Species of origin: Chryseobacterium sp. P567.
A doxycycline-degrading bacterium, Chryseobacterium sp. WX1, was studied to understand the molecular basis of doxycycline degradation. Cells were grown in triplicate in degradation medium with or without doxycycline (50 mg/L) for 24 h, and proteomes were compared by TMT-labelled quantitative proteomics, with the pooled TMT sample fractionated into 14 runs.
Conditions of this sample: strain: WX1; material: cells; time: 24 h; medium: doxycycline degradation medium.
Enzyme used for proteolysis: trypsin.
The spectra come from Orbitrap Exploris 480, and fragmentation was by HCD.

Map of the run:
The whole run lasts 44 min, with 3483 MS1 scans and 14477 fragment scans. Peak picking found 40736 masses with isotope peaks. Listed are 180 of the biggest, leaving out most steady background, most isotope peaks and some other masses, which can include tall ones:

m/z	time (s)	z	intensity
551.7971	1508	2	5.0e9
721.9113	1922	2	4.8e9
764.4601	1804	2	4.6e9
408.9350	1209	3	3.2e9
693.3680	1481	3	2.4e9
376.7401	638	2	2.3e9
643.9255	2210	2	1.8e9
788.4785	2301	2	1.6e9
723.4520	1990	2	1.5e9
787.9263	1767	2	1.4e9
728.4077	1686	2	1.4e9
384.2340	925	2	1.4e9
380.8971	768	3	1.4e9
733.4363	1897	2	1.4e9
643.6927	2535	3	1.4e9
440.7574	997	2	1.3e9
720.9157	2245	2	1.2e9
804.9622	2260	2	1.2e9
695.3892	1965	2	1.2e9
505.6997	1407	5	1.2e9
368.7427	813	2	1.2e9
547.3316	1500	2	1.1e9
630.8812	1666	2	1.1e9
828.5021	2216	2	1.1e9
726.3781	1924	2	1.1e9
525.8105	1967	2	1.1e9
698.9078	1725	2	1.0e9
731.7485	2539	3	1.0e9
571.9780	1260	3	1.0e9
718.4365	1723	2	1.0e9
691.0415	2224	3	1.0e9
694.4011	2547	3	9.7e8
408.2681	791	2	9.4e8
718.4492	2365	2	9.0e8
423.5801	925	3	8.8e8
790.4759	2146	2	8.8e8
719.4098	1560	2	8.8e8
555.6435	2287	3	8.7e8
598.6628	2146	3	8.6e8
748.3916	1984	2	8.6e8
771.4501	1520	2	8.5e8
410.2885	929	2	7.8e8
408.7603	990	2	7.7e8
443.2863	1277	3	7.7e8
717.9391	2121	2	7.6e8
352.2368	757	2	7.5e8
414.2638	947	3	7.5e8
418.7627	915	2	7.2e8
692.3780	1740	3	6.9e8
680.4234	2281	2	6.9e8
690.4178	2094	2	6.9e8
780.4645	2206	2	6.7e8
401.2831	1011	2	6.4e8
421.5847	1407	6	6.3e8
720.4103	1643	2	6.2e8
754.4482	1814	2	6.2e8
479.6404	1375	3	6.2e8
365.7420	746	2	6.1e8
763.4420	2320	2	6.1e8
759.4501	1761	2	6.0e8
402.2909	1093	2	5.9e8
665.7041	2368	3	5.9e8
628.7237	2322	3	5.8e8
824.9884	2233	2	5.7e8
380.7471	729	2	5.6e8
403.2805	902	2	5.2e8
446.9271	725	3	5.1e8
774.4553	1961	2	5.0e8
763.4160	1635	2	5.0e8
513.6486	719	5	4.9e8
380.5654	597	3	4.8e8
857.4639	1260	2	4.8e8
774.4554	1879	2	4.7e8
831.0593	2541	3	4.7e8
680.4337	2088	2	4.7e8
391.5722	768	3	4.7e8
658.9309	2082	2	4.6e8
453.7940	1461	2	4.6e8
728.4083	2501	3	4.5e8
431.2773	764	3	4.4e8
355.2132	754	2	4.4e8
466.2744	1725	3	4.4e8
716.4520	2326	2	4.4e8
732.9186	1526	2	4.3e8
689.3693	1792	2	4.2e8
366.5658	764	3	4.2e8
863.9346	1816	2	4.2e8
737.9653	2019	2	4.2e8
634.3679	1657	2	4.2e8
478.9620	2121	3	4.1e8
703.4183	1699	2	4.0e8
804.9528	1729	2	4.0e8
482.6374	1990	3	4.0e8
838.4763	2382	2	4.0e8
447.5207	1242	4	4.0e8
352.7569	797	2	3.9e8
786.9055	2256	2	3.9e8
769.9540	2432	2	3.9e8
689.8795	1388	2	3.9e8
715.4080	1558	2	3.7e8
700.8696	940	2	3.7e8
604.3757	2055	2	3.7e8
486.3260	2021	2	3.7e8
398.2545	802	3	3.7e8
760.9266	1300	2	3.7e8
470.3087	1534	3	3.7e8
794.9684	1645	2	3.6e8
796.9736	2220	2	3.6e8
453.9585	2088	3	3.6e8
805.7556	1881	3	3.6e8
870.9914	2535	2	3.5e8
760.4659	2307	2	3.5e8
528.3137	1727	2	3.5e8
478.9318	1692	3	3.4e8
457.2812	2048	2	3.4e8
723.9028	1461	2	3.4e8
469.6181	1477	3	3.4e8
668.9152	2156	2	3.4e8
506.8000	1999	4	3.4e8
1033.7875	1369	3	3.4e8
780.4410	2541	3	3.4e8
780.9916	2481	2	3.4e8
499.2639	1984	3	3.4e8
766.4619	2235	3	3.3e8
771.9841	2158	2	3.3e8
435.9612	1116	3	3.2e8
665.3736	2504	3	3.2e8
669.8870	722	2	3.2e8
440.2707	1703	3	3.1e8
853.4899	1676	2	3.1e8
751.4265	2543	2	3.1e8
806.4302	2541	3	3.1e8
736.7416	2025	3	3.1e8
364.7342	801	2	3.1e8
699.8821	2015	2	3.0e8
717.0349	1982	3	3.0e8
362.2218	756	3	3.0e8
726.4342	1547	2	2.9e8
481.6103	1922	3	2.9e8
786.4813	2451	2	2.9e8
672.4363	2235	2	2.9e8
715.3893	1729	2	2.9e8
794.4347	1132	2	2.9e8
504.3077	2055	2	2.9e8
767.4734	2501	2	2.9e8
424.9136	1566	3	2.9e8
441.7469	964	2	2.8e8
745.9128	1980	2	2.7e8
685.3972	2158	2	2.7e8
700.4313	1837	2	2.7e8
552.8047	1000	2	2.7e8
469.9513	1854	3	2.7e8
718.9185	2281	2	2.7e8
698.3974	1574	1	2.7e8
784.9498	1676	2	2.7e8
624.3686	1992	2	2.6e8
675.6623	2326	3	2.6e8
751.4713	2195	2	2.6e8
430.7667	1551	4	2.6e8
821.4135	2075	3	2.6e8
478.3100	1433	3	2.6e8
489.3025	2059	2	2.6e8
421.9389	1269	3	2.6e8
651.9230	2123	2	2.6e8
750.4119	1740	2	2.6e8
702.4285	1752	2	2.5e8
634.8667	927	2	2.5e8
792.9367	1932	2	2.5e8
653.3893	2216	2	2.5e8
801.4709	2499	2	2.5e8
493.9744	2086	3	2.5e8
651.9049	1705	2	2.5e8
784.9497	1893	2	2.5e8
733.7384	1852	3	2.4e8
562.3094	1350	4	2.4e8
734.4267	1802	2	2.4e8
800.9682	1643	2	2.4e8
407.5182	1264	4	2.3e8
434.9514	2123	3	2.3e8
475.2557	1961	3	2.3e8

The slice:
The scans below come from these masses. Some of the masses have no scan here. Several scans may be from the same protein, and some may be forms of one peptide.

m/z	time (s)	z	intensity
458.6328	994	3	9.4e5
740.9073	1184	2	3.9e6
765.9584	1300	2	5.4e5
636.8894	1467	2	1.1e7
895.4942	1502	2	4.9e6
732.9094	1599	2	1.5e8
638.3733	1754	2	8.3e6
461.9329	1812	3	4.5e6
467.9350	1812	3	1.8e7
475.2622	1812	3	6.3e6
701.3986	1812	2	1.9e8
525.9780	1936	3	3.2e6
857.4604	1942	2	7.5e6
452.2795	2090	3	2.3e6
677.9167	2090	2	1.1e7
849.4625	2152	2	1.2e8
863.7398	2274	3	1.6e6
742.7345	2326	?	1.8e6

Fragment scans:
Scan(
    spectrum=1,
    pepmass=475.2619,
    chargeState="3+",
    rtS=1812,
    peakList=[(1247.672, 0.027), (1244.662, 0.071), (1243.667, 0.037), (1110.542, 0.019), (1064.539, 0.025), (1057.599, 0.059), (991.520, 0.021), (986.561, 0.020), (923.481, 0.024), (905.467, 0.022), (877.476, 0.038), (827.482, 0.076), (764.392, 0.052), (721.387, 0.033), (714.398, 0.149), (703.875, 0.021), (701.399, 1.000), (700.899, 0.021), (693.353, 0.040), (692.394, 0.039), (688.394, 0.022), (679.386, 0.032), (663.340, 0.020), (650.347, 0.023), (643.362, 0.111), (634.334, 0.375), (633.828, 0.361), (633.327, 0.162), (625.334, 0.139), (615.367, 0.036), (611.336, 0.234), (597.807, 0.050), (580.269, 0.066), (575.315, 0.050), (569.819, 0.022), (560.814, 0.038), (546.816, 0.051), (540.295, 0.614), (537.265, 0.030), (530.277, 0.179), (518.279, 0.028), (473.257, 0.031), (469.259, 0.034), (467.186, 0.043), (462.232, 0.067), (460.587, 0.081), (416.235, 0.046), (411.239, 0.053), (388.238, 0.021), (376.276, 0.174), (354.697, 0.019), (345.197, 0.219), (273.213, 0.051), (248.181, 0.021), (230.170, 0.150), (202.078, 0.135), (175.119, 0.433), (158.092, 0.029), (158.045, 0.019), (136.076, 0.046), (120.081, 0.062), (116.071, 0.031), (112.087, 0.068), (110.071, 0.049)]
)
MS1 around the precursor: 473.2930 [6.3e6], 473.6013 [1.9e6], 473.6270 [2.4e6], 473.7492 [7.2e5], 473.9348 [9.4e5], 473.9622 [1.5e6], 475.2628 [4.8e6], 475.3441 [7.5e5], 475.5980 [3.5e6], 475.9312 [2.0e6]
Call: (tmt)-DAGGLAIIGTER plus a sodium ion in place of a proton (+21.982 Da), site not determined (confidence 0.90)
Peak identities: 175.119 y1 | 540.295 y11++ | 345.197 b1 | 416.235 b2 | 473.257 b3 | 530.277 b4 | 643.362 b5 | 714.398 b6 | 827.482 b7 | 158.092 y1-NH3 | 467.186 y4-NH3 | 580.269 y5-NH3 | 693.353 y6-NH3 | 764.392 y7-NH3 | 877.476 y8-NH3 | 991.520 y10-NH3 | 388.238 a2 | 615.367 a5 | 469.259 prec-H2O+++ | 112.087 imm R-NH3 | 230.170 cleaved tag

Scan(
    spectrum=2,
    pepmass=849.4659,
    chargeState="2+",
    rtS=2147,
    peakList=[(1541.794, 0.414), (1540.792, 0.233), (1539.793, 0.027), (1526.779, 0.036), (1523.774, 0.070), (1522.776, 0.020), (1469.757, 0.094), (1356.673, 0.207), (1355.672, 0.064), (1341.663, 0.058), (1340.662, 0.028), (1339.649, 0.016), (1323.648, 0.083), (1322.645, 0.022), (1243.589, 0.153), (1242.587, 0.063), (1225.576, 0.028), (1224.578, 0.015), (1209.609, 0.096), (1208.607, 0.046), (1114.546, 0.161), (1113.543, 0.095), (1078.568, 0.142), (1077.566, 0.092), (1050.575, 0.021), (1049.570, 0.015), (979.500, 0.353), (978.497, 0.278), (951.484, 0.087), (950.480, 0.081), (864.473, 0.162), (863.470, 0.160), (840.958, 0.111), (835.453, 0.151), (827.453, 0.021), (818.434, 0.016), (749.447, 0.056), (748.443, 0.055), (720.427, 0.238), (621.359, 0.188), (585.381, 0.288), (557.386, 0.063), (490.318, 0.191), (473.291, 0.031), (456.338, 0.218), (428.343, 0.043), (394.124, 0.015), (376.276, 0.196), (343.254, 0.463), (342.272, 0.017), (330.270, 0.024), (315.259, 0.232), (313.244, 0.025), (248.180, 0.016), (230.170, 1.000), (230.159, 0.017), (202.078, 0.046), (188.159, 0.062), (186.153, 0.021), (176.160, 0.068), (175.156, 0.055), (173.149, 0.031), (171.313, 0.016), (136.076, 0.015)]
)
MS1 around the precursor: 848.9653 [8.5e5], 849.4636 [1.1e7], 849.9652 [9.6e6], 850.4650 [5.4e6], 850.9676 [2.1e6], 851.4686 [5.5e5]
Call: (tmt)-LLEYDDVMNK(tmt) (confidence 0.99)
Peak identities: 376.276 y1 | 490.318 y2 | 621.359 y3 | 720.427 y4 | 835.453 y5 | 950.480 y6 | 1113.543 y7 | 1242.587 y8 | 1355.672 y9 | 343.254 b1 | 456.338 b2 | 585.381 b3 | 748.443 b4 | 863.470 b5 | 978.497 b6 | 1077.566 b7 | 1208.607 b8 | 1322.645 b9 | 473.291 y2-NH3 | 818.434 y5-NH3 | 1224.578 y8-H2O | 315.259 a1 | 428.343 a2 | 557.386 a3 | 1049.570 a7 | 394.124 YDD internal | 136.076 imm Y | 230.170 cleaved tag | 864.473 b5 13C | 951.484 y6 13C

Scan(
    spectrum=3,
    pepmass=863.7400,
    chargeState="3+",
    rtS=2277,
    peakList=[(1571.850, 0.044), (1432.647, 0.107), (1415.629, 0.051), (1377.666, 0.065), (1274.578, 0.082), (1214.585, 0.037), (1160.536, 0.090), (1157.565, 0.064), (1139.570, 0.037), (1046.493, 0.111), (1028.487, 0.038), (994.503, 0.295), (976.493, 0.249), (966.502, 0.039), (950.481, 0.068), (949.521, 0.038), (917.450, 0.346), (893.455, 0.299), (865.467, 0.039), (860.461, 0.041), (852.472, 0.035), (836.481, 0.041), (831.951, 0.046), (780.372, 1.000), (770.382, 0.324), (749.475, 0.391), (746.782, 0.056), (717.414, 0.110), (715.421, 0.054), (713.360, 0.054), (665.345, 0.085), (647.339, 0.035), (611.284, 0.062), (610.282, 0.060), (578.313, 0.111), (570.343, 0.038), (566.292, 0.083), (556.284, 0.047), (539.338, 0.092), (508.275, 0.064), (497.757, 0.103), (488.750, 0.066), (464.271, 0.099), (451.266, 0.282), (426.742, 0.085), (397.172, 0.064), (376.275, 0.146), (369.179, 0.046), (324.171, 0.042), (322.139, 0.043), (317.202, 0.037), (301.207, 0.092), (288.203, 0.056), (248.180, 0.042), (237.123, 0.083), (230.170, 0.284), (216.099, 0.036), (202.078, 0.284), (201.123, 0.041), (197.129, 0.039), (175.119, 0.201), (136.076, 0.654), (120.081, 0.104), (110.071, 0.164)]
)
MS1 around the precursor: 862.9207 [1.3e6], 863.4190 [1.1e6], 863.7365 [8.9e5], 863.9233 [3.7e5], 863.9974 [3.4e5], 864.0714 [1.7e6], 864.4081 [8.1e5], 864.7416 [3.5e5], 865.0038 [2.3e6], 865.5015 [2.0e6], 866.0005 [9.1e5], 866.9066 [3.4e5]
Call: (tmt)-AYNSDITYGTNNEFGFDYLR (confidence 0.99)
Peak identities: 175.119 y1 | 288.203 y2 | 451.266 y3 | 566.292 y4 | 713.360 y5 | 770.382 y6 | 917.450 y7 | 1046.493 y8 | 1160.536 y9 | 1274.578 y10 | 1432.647 y12 | 301.207 b1 | 464.271 b2 | 578.313 b3 | 665.345 b4 | 780.372 b5 | 893.455 b6 | 994.503 b7 | 1157.565 b8 | 1214.585 b9 | 1028.487 y8-H2O | 1415.629 y12-NH3 | 647.339 b4-H2O | 976.493 b7-H2O | 966.502 a7 | 216.099 TN internal | 322.139 TYG internal | 120.081 imm F | 136.076 imm Y | 230.170 cleaved tag

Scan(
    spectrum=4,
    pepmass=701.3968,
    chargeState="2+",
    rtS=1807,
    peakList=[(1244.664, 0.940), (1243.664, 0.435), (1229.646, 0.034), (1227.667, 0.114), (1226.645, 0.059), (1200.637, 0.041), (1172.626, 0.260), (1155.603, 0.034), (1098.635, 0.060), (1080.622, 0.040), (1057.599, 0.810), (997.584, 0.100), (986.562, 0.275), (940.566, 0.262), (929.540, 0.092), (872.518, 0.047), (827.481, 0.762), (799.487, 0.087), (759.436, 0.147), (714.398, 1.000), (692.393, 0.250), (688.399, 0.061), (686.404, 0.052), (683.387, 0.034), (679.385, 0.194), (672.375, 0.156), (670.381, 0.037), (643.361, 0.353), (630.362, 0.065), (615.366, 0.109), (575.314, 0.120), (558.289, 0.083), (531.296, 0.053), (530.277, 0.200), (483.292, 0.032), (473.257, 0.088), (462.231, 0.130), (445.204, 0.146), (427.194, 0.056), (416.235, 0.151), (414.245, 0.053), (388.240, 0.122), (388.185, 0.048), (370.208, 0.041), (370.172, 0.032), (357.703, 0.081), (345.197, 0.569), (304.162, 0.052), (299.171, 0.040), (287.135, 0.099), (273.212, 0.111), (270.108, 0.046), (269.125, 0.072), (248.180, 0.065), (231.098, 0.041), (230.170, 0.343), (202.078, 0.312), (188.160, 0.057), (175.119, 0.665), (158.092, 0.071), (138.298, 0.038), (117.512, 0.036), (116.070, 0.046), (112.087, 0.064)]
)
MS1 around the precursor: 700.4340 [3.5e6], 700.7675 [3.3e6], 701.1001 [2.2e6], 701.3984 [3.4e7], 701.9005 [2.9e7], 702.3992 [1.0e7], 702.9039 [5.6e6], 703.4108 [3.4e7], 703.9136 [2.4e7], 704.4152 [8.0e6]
Against scan 1, the neutral mass is about 21.98 Da lighter. The peaks in common include that scan's b1, b2, b3, b4, b5, b6, b7 and y1.
Call: (tmt)-DAGGLAIIGTER (confidence 0.99)
Peak identities: 175.119 y1 | 304.162 y2 | 462.231 y4 | 575.314 y5 | 688.399 y6 | 759.436 y7 | 872.518 y8 | 929.540 y9 | 986.562 y10 | 1057.599 y11 | 345.197 b1 | 416.235 b2 | 473.257 b3 | 530.277 b4 | 643.361 b5 | 714.398 b6 | 827.481 b7 | 940.566 b8 | 997.584 b9 | 1098.635 b10 | 1227.667 b11 | 158.092 y1-NH3 | 287.135 y2-NH3 | 388.185 y3-NH3 | 445.204 y4-NH3 | 558.289 y5-NH3 | 1080.622 b10-H2O | 388.240 a2 | 615.366 a5 | 686.404 a6 | 799.487 a7 | 692.393 prec-H2O++ | 231.098 TE internal | 299.171 AGGL internal | 112.087 imm R-NH3 | 230.170 cleaved tag

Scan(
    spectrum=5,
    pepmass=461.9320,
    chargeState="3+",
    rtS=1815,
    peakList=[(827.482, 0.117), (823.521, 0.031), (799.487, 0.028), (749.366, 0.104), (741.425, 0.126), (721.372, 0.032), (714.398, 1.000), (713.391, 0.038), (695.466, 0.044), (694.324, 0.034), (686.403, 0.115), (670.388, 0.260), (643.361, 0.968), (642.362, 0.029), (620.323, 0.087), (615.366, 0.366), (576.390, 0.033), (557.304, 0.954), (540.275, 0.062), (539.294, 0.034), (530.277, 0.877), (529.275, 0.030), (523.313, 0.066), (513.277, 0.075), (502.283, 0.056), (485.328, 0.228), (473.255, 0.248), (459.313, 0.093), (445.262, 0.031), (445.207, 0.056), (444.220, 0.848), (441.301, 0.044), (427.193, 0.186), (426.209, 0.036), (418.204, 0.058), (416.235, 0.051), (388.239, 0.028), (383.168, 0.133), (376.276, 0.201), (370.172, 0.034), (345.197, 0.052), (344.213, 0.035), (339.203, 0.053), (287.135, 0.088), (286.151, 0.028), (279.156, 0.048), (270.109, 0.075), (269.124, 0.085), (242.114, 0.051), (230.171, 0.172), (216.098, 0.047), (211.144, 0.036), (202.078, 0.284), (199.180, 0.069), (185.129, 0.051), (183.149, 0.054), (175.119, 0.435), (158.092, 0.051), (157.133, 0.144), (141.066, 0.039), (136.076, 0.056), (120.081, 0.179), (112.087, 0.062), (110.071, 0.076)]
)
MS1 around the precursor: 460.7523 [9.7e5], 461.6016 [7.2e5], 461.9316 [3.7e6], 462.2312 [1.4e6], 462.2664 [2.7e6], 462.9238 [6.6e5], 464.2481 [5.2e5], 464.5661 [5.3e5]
Against scan 4, this peptide measures about 18.00 Da lighter. The peaks in common include scan 4's b1, b2, b3, b4, b5, b6, b7 and y1. Moved by the same mass: scan 4's y4 to 444.220, y5 to 557.304, y6 to 670.388, y7 to 741.425.
Call: (tmt)-DAGGLAIIGT(-h2o)ER (confidence 0.55) / (tmt)-DAGGLAIIGTE(-h2o)R (confidence 0.35)
These differ only in where the modification sits.
Peak identities for the first candidate: 175.119 y1 | 444.220 y4 | 557.304 y5 | 279.156 y5++ | 670.388 y6 | 741.425 y7 | 345.197 b1 | 416.235 b2 | 473.255 b3 | 530.277 b4 | 643.361 b5 | 714.398 b6 | 827.482 b7 | 158.092 y1-NH3 | 286.151 y2-H2O | 287.135 y2-NH3 | 370.172 y3-NH3 | 426.209 y4-H2O | 427.193 y4-NH3 | 539.294 y5-H2O | 540.275 y5-NH3 | 388.239 a2 | 445.262 a3 | 502.283 a4 | 615.366 a5 | 686.403 a6 | 799.487 a7 | 141.066 GT(-h2o) internal | 157.133 LA-CO internal | 185.129 LA internal | 270.109 GT(-h2o)E internal | 112.087 imm R-NH3 | 230.171 cleaved tag

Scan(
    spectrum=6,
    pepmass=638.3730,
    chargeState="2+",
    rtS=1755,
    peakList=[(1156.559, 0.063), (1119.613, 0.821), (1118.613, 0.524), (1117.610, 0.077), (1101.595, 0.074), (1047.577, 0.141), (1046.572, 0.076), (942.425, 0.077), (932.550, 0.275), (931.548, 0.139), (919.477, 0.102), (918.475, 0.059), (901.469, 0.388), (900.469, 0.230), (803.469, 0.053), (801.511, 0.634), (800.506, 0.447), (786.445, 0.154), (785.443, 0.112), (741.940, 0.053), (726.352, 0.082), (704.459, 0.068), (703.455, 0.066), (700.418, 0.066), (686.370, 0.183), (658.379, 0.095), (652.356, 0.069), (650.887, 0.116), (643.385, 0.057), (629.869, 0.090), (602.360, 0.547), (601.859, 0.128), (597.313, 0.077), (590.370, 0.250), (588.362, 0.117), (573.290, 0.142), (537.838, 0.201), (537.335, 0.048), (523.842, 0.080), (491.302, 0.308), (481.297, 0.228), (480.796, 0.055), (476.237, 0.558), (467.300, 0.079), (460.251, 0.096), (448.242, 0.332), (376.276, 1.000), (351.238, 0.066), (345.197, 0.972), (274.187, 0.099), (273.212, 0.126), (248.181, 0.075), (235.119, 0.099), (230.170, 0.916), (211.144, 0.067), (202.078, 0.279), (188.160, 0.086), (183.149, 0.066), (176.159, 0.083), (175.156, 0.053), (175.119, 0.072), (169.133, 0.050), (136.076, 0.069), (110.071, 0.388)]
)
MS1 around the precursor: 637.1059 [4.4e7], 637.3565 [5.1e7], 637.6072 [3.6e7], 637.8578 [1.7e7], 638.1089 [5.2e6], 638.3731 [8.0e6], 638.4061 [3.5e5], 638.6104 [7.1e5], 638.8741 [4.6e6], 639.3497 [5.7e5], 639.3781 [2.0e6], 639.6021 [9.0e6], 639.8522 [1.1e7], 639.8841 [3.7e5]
Call: (tmt)-DMPIVDK(tmt) (confidence 0.95)
Peak identities: 376.276 y1 | 491.302 y2 | 590.370 y3 | 703.455 y4 | 800.506 y5 | 931.548 y6 | 345.197 b1 | 476.237 b2 | 573.290 b3 | 686.370 b4 | 785.443 b5 | 900.469 b6 | 448.242 a2 | 658.379 a4 | 230.170 cleaved tag

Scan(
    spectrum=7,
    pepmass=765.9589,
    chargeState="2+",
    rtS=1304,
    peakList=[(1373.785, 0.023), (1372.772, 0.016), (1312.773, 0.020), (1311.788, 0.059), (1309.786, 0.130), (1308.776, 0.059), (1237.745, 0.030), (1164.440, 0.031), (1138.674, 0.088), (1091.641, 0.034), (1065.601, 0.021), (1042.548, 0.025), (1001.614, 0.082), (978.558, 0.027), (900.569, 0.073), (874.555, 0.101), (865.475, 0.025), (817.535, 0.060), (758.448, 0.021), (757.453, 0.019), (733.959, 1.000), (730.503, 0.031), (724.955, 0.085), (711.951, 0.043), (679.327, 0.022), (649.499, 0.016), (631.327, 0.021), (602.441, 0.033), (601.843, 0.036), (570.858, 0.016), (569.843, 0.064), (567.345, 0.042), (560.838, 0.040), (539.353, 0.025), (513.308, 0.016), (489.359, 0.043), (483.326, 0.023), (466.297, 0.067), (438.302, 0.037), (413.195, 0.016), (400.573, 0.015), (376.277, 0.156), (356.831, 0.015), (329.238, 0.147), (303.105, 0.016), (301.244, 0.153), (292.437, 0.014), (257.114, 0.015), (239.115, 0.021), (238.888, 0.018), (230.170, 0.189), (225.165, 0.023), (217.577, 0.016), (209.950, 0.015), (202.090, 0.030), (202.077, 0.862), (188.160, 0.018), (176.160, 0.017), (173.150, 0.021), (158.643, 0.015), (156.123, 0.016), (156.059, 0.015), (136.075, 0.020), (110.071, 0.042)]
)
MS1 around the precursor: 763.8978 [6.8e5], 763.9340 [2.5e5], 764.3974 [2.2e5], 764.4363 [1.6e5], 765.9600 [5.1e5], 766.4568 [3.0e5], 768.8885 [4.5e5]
Call: (tmt)-VHTM(ox)SQLLK(tmt) (confidence 0.99)
Peak identities: 376.277 y1 | 489.359 y2 | 602.441 y3 | 730.503 y4 | 817.535 y5 | 601.843 y8++ | 329.238 b1 | 466.297 b2 | 567.345 b3 | 1042.548 b7 | 900.569 y6-CH4SO | 1001.614 y7-CH4SO | 1138.674 y8-CH4SO | 569.843 y8-CH4SO++ | 865.475 b6-CH4SO | 978.558 b7-CH4SO | 1091.641 b8-CH4SO | 301.244 a1 | 438.302 a2 | 539.353 a3 | 733.959 prec-CH4SO++ | 110.071 imm H | 230.170 cleaved tag

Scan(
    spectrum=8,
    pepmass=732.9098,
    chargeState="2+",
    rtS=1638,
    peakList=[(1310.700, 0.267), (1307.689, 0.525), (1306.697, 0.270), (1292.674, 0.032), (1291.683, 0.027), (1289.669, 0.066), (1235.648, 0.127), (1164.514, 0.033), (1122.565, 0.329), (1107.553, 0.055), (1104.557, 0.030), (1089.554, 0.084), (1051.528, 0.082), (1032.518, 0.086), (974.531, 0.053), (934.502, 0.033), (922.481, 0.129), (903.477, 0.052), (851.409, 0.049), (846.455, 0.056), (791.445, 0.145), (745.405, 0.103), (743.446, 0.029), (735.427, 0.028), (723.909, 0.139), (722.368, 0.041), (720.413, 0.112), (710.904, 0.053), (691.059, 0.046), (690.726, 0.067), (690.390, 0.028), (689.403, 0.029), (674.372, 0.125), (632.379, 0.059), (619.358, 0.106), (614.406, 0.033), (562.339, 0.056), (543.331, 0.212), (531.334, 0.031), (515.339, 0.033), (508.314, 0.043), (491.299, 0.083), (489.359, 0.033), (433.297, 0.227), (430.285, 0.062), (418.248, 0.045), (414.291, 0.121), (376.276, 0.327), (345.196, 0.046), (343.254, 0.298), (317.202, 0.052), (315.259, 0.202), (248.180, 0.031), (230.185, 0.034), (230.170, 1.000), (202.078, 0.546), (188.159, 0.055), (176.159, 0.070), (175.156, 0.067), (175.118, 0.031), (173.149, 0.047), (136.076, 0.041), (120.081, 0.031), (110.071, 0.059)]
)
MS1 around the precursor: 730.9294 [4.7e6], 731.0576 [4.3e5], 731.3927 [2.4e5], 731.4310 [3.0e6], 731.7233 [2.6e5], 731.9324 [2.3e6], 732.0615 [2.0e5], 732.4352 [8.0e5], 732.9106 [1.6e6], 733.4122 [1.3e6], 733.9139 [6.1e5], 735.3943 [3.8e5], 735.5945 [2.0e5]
Call: (tmt)-IAEMATGEGK(tmt) (confidence 0.99)
Peak identities: 376.276 y1 | 433.297 y2 | 562.339 y3 | 619.358 y4 | 720.413 y5 | 791.445 y6 | 922.481 y7 | 1051.528 y8 | 1122.565 y9 | 343.254 b1 | 414.291 b2 | 543.331 b3 | 674.372 b4 | 745.405 b5 | 846.455 b6 | 903.477 b7 | 1032.518 b8 | 1089.554 b9 | 1104.557 y9-H2O | 315.259 a1 | 515.339 a3 | 723.909 prec-H2O++ | 230.170 cleaved tag

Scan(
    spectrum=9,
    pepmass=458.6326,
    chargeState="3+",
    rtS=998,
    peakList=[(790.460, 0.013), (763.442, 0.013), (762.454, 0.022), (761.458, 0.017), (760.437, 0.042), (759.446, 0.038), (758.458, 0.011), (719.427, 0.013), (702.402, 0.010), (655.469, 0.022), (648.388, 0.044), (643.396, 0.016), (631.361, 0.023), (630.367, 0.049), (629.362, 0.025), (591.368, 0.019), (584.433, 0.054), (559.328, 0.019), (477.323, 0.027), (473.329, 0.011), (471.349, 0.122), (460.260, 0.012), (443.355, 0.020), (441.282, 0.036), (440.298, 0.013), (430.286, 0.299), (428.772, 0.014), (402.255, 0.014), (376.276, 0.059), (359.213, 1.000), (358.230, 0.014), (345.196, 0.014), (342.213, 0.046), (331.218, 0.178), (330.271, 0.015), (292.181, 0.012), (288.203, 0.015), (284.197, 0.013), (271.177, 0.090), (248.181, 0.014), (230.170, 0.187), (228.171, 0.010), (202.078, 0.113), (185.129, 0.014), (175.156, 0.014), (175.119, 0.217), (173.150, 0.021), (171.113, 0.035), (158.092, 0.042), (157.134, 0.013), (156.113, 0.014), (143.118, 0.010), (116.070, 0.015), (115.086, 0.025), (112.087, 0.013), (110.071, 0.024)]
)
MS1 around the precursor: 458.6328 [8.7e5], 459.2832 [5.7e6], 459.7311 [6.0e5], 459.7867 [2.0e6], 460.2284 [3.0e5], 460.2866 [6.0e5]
Call: K(tmt)LIAAGNTK(tmt) (confidence 0.85) / (tmt)-KLIAAGNTK(tmt) (confidence 0.10)
These differ only in where the modification sits.
Peak identities for the first candidate: 376.276 y1 | 477.323 y2 | 591.368 y3 | 648.388 y4 | 719.427 y5 | 790.460 y6 | 471.349 b2 | 584.433 b3 | 655.469 b4 | 631.361 y4-NH3 | 702.402 y5-NH3 | 330.271 a1 | 443.355 a2 | 230.170 cleaved tag

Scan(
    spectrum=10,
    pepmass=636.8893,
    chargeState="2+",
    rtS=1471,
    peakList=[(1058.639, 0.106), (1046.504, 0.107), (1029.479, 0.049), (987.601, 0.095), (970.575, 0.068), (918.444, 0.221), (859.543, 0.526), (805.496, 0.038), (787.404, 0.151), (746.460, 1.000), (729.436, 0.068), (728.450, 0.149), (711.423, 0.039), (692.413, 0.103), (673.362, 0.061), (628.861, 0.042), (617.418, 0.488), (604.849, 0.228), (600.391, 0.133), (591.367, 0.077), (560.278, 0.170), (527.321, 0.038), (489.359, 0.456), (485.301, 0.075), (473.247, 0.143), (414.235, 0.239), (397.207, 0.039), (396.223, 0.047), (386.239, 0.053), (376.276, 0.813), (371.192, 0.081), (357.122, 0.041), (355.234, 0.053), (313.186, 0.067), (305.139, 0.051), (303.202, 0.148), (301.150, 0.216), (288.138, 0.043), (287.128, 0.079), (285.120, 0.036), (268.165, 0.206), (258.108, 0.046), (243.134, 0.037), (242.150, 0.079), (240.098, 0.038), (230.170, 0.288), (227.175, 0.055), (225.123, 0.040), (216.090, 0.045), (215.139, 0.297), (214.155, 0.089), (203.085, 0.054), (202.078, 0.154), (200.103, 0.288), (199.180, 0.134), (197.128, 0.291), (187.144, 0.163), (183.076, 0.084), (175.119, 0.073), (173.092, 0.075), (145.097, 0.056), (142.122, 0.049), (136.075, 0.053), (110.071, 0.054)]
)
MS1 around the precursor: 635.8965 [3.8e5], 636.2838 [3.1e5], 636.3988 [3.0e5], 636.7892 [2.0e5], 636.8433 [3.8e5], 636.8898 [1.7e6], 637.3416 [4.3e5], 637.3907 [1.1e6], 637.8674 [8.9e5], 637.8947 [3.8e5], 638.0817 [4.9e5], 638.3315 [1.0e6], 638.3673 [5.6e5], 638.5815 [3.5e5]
Call: ITAQIEQIK(tmt) (confidence 0.99)
Peak identities: 376.276 y1 | 489.359 y2 | 617.418 y3 | 746.460 y4 | 859.543 y5 | 987.601 y6 | 1058.639 y7 | 215.139 b2 | 414.235 b4 | 527.321 b5 | 600.391 y3-NH3 | 728.450 y4-H2O | 729.436 y4-NH3 | 970.575 y6-NH3 | 485.301 y6-H2O++ | 197.128 b2-H2O | 268.165 b3-H2O | 396.223 b4-H2O | 397.207 b4-NH3 | 187.144 a2 | 386.239 a4 | 145.097 TA-CO internal | 173.092 TA internal | 200.103 AQ internal | 214.155 QI-CO internal | 225.123 IE-H2O internal | 240.098 EQ-H2O internal | 242.150 QI internal | 243.134 IE internal | 258.108 EQ internal | 301.150 TAQ internal | 313.186 AQI internal | 371.192 QIE internal | 230.170 cleaved tag

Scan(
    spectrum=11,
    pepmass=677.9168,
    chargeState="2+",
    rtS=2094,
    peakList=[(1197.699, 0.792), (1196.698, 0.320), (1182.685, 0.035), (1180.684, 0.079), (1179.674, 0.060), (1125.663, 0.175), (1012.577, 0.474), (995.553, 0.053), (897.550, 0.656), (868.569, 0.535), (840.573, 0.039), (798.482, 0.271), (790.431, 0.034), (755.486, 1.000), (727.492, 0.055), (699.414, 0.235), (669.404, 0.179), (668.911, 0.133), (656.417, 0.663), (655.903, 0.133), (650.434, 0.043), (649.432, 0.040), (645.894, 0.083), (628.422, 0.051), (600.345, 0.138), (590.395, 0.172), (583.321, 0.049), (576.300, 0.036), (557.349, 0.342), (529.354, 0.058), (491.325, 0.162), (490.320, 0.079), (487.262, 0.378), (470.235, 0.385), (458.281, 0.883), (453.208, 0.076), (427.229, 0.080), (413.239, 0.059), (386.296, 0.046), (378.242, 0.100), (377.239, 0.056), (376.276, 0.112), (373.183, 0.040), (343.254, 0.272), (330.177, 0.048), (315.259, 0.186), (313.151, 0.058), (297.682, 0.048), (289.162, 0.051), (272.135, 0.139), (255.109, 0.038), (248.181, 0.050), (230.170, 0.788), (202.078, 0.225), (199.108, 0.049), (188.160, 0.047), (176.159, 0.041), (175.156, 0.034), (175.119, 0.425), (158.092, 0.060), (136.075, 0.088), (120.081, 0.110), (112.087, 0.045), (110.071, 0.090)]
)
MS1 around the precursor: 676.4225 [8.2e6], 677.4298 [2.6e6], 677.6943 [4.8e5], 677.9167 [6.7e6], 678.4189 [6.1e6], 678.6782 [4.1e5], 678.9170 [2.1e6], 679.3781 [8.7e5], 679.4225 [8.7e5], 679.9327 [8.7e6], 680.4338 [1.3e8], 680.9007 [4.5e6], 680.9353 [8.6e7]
Call: (tmt)-LDVVVIPTNR (confidence 0.99)
Peak identities: 175.119 y1 | 289.162 y2 | 487.262 y4 | 600.345 y5 | 699.414 y6 | 798.482 y7 | 897.550 y8 | 1012.577 y9 | 343.254 b1 | 458.281 b2 | 557.349 b3 | 656.417 b4 | 755.486 b5 | 868.569 b6 | 158.092 y1-NH3 | 272.135 y2-NH3 | 373.183 y3-NH3 | 470.235 y4-NH3 | 583.321 y5-NH3 | 995.553 y9-NH3 | 315.259 a1 | 529.354 a3 | 628.422 a4 | 727.492 a5 | 840.573 a6 | 668.911 prec-H2O++ | 669.404 prec-NH3++ | 199.108 PT internal | 313.151 PTN internal | 413.239 DVVV internal | 112.087 imm R-NH3 | 230.170 cleaved tag

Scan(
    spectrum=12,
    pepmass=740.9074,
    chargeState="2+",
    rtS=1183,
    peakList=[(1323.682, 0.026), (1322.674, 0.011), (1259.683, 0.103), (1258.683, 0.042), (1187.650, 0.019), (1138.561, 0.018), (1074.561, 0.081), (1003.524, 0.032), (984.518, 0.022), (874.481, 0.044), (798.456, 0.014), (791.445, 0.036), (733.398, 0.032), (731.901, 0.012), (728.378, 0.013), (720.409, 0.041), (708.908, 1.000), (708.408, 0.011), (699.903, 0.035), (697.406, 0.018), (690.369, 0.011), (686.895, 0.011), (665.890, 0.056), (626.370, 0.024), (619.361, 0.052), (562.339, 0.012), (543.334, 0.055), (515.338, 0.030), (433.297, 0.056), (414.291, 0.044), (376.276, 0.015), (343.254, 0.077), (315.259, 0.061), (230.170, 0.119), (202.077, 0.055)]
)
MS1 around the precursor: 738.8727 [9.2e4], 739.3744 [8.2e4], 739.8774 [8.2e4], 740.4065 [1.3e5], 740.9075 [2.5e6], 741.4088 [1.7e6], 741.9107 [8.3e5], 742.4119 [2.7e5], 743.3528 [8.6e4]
Compared with scan 8, the neutral mass is about 16.00 Da heavier. Recurring here: that scan's b2, b3, y1, y2, y3, y4, y5 and y6. Shifted by that mass: that scan's b4 to 690.369, y9 to 1138.561.
Call: (tmt)-IAEM(ox)ATGEGK(tmt) (confidence 0.99)
Peak identities: 376.276 y1 | 433.297 y2 | 562.339 y3 | 619.361 y4 | 720.409 y5 | 791.445 y6 | 1138.561 y9 | 343.254 b1 | 414.291 b2 | 543.334 b3 | 690.369 b4 | 874.481 y7-CH4SO | 1003.524 y8-CH4SO | 1074.561 y9-CH4SO | 626.370 b4-CH4SO | 697.406 b5-CH4SO | 798.456 b6-CH4SO | 984.518 b8-CH4SO | 315.259 a1 | 515.338 a3 | 708.908 prec-CH4SO++ | 731.901 prec-H2O++ | 230.170 cleaved tag

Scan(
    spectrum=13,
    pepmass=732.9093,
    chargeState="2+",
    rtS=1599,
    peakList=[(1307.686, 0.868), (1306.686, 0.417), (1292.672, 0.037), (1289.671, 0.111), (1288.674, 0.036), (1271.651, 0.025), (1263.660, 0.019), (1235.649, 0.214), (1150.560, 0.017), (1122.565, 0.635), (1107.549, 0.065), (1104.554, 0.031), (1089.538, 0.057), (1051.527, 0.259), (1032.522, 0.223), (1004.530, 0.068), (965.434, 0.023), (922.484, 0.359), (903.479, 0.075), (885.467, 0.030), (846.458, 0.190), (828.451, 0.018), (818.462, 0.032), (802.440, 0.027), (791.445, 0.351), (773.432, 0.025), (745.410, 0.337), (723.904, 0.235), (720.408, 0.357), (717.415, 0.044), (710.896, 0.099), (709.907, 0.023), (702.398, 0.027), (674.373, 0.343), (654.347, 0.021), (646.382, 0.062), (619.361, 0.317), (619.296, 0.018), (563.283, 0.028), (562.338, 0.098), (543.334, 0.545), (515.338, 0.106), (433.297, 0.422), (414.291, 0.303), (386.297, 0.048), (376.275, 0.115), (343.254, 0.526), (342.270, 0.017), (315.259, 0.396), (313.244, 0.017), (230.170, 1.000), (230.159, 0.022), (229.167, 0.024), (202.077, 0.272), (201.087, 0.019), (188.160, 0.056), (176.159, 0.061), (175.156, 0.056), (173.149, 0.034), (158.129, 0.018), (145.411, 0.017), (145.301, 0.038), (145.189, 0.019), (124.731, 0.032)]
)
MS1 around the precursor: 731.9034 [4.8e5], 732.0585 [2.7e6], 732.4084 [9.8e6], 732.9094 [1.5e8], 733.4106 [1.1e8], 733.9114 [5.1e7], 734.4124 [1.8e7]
Same precursor as scan 8. The peaks in common include that scan's y2, y3, y4, y5, y6, y7, y8 and y9.
Call: (tmt)-IAEMATGEGK(tmt) (confidence 0.99)
Peak identities: 376.275 y1 | 433.297 y2 | 562.338 y3 | 619.361 y4 | 720.408 y5 | 791.445 y6 | 922.484 y7 | 1051.527 y8 | 1122.565 y9 | 343.254 b1 | 414.291 b2 | 543.334 b3 | 674.373 b4 | 745.410 b5 | 846.458 b6 | 903.479 b7 | 1032.522 b8 | 1089.538 b9 | 702.398 y5-H2O | 773.432 y6-H2O | 1104.554 y9-H2O | 828.451 b6-H2O | 885.467 b7-H2O | 315.259 a1 | 386.297 a2 | 515.338 a3 | 646.382 a4 | 717.415 a5 | 818.462 a6 | 1004.530 a8 | 723.904 prec-H2O++ | 201.087 AE internal | 230.170 cleaved tag

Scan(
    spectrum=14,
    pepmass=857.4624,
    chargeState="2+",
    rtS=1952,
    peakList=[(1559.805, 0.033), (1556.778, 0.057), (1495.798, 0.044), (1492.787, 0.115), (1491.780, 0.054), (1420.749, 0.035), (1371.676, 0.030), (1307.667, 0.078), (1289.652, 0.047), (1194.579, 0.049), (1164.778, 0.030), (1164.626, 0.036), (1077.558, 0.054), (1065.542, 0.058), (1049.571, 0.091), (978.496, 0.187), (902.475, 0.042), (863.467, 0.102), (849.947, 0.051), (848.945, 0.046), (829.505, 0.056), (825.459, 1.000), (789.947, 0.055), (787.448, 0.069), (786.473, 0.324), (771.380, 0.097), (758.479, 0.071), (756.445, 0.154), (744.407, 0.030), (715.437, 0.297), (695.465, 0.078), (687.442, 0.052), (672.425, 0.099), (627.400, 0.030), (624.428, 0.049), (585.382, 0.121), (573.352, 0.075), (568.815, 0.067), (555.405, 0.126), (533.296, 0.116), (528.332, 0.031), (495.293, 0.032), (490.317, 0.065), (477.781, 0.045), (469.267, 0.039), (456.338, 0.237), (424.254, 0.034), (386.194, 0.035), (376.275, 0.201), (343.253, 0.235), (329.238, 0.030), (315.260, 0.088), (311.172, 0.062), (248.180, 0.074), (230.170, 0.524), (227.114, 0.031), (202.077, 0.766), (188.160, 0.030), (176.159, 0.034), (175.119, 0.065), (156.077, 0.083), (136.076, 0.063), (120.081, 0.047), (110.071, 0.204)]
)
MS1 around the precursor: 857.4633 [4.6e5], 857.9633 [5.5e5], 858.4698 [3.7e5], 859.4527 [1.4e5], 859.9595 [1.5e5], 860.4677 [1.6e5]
Relative to scan 2, this peptide measures about 15.99 Da heavier. The peaks in common include scan 2's b1, b2, b3, b5, b6, b7, y1 and y2. Moved by the same mass: that scan's y9 to 1371.676.
Call: (tmt)-LLEYDDVM(ox)NK(tmt) (confidence 0.99)
Peak identities: 376.275 y1 | 490.317 y2 | 1371.676 y9 | 343.253 b1 | 456.338 b2 | 585.382 b3 | 863.467 b5 | 978.496 b6 | 1077.558 b7 | 573.352 y3-CH4SO | 672.425 y4-CH4SO | 787.448 y5-CH4SO | 902.475 y6-CH4SO | 1065.542 y7-CH4SO | 1194.579 y8-CH4SO | 1307.667 y9-CH4SO | 315.260 a1 | 1049.571 a7 | 825.459 prec-CH4SO++ | 848.945 prec-NH3++ | 136.076 imm Y | 230.170 cleaved tag

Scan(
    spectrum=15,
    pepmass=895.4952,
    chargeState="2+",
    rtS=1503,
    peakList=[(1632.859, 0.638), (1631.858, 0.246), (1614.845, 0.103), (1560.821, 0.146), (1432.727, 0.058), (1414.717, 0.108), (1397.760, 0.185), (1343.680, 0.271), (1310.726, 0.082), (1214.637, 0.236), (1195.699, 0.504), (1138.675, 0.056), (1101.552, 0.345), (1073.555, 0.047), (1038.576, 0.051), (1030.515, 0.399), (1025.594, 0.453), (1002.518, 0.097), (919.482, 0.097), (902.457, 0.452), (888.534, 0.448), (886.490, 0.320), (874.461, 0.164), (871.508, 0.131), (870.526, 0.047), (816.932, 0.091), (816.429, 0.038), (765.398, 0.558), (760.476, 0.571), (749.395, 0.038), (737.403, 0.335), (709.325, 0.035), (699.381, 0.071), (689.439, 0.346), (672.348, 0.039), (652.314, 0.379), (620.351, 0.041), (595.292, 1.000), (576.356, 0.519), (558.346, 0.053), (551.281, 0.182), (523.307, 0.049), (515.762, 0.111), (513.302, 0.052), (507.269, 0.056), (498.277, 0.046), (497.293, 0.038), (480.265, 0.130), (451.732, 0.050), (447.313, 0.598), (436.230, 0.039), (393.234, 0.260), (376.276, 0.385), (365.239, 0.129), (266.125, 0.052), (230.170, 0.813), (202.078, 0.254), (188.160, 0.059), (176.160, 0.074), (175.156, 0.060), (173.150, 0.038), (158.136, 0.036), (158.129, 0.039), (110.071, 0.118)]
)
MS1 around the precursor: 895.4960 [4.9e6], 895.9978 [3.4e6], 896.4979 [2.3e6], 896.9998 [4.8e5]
Call: (tmt)-YSDGLHQAIEAK(tmt) (confidence 0.99)
Peak identities: 376.276 y1 | 447.313 y2 | 576.356 y3 | 689.439 y4 | 760.476 y5 | 888.534 y6 | 1025.594 y7 | 513.302 y7++ | 1138.675 y8 | 1195.699 y9 | 1310.726 y10 | 1397.760 y11 | 699.381 y11++ | 393.234 b1 | 480.265 b2 | 595.292 b3 | 652.314 b4 | 765.398 b5 | 902.457 b6 | 451.732 b6++ | 1030.515 b7 | 515.762 b7++ | 1101.552 b8 | 551.281 b8++ | 1214.637 b9 | 1343.680 b10 | 672.348 b10++ | 1414.717 b11 | 558.346 y3-H2O | 870.526 y6-H2O | 871.508 y6-NH3 | 365.239 a1 | 737.403 a5 | 874.461 a6 | 1002.518 a7 | 1073.555 a8 | 886.490 prec-H2O++ | 266.125 HQ internal | 436.230 GLHQ internal | 110.071 imm H | 230.170 cleaved tag

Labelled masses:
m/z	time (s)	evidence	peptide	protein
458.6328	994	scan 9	K(tmt)LIAAGNTK(tmt) (site uncertain)	secA
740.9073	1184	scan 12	(tmt)-IAEM(ox)ATGEGK(tmt)	secA
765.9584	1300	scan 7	(tmt)-VHTM(ox)SQLLK(tmt)	secA
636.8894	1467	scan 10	ITAQIEQIK(tmt)	secA
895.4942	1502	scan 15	(tmt)-YSDGLHQAIEAK(tmt)	secA
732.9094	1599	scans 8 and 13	(tmt)-IAEMATGEGK(tmt)	secA
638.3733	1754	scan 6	(tmt)-DMPIVDK(tmt)	secA
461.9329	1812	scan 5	(tmt)-DAGGLAIIGT(-h2o)ER (site uncertain)	secA
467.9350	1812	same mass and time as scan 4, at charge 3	(tmt)-DAGGLAIIGTER	secA
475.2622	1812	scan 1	(tmt)-DAGGLAIIGTER plus a sodium ion in place of a proton (+21.982 Da), site not determined	secA
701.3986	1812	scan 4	(tmt)-DAGGLAIIGTER	secA
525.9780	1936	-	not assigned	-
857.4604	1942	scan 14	(tmt)-LLEYDDVM(ox)NK(tmt)	secA
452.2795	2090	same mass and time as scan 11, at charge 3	(tmt)-LDVVVIPTNR	secA
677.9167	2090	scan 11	(tmt)-LDVVVIPTNR	secA
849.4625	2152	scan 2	(tmt)-LLEYDDVMNK(tmt)	secA
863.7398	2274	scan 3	(tmt)-AYNSDITYGTNNEFGFDYLR	secA
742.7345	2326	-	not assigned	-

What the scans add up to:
- Scans 1, 2, 3, 4, 5, 6, 7, 8, 9, 10, 11, 12, 13, 14 and 15: 10 peptides of Protein translocase subunit SecA (secA, A0A411DSH7, Chryseobacterium indologenes). These scans cover residues 63-71, 190-199, 261-280, 356-364, 410-416, 489-497, 531-542, 589-598, 703-714 and 798-807 of its 1024 residues.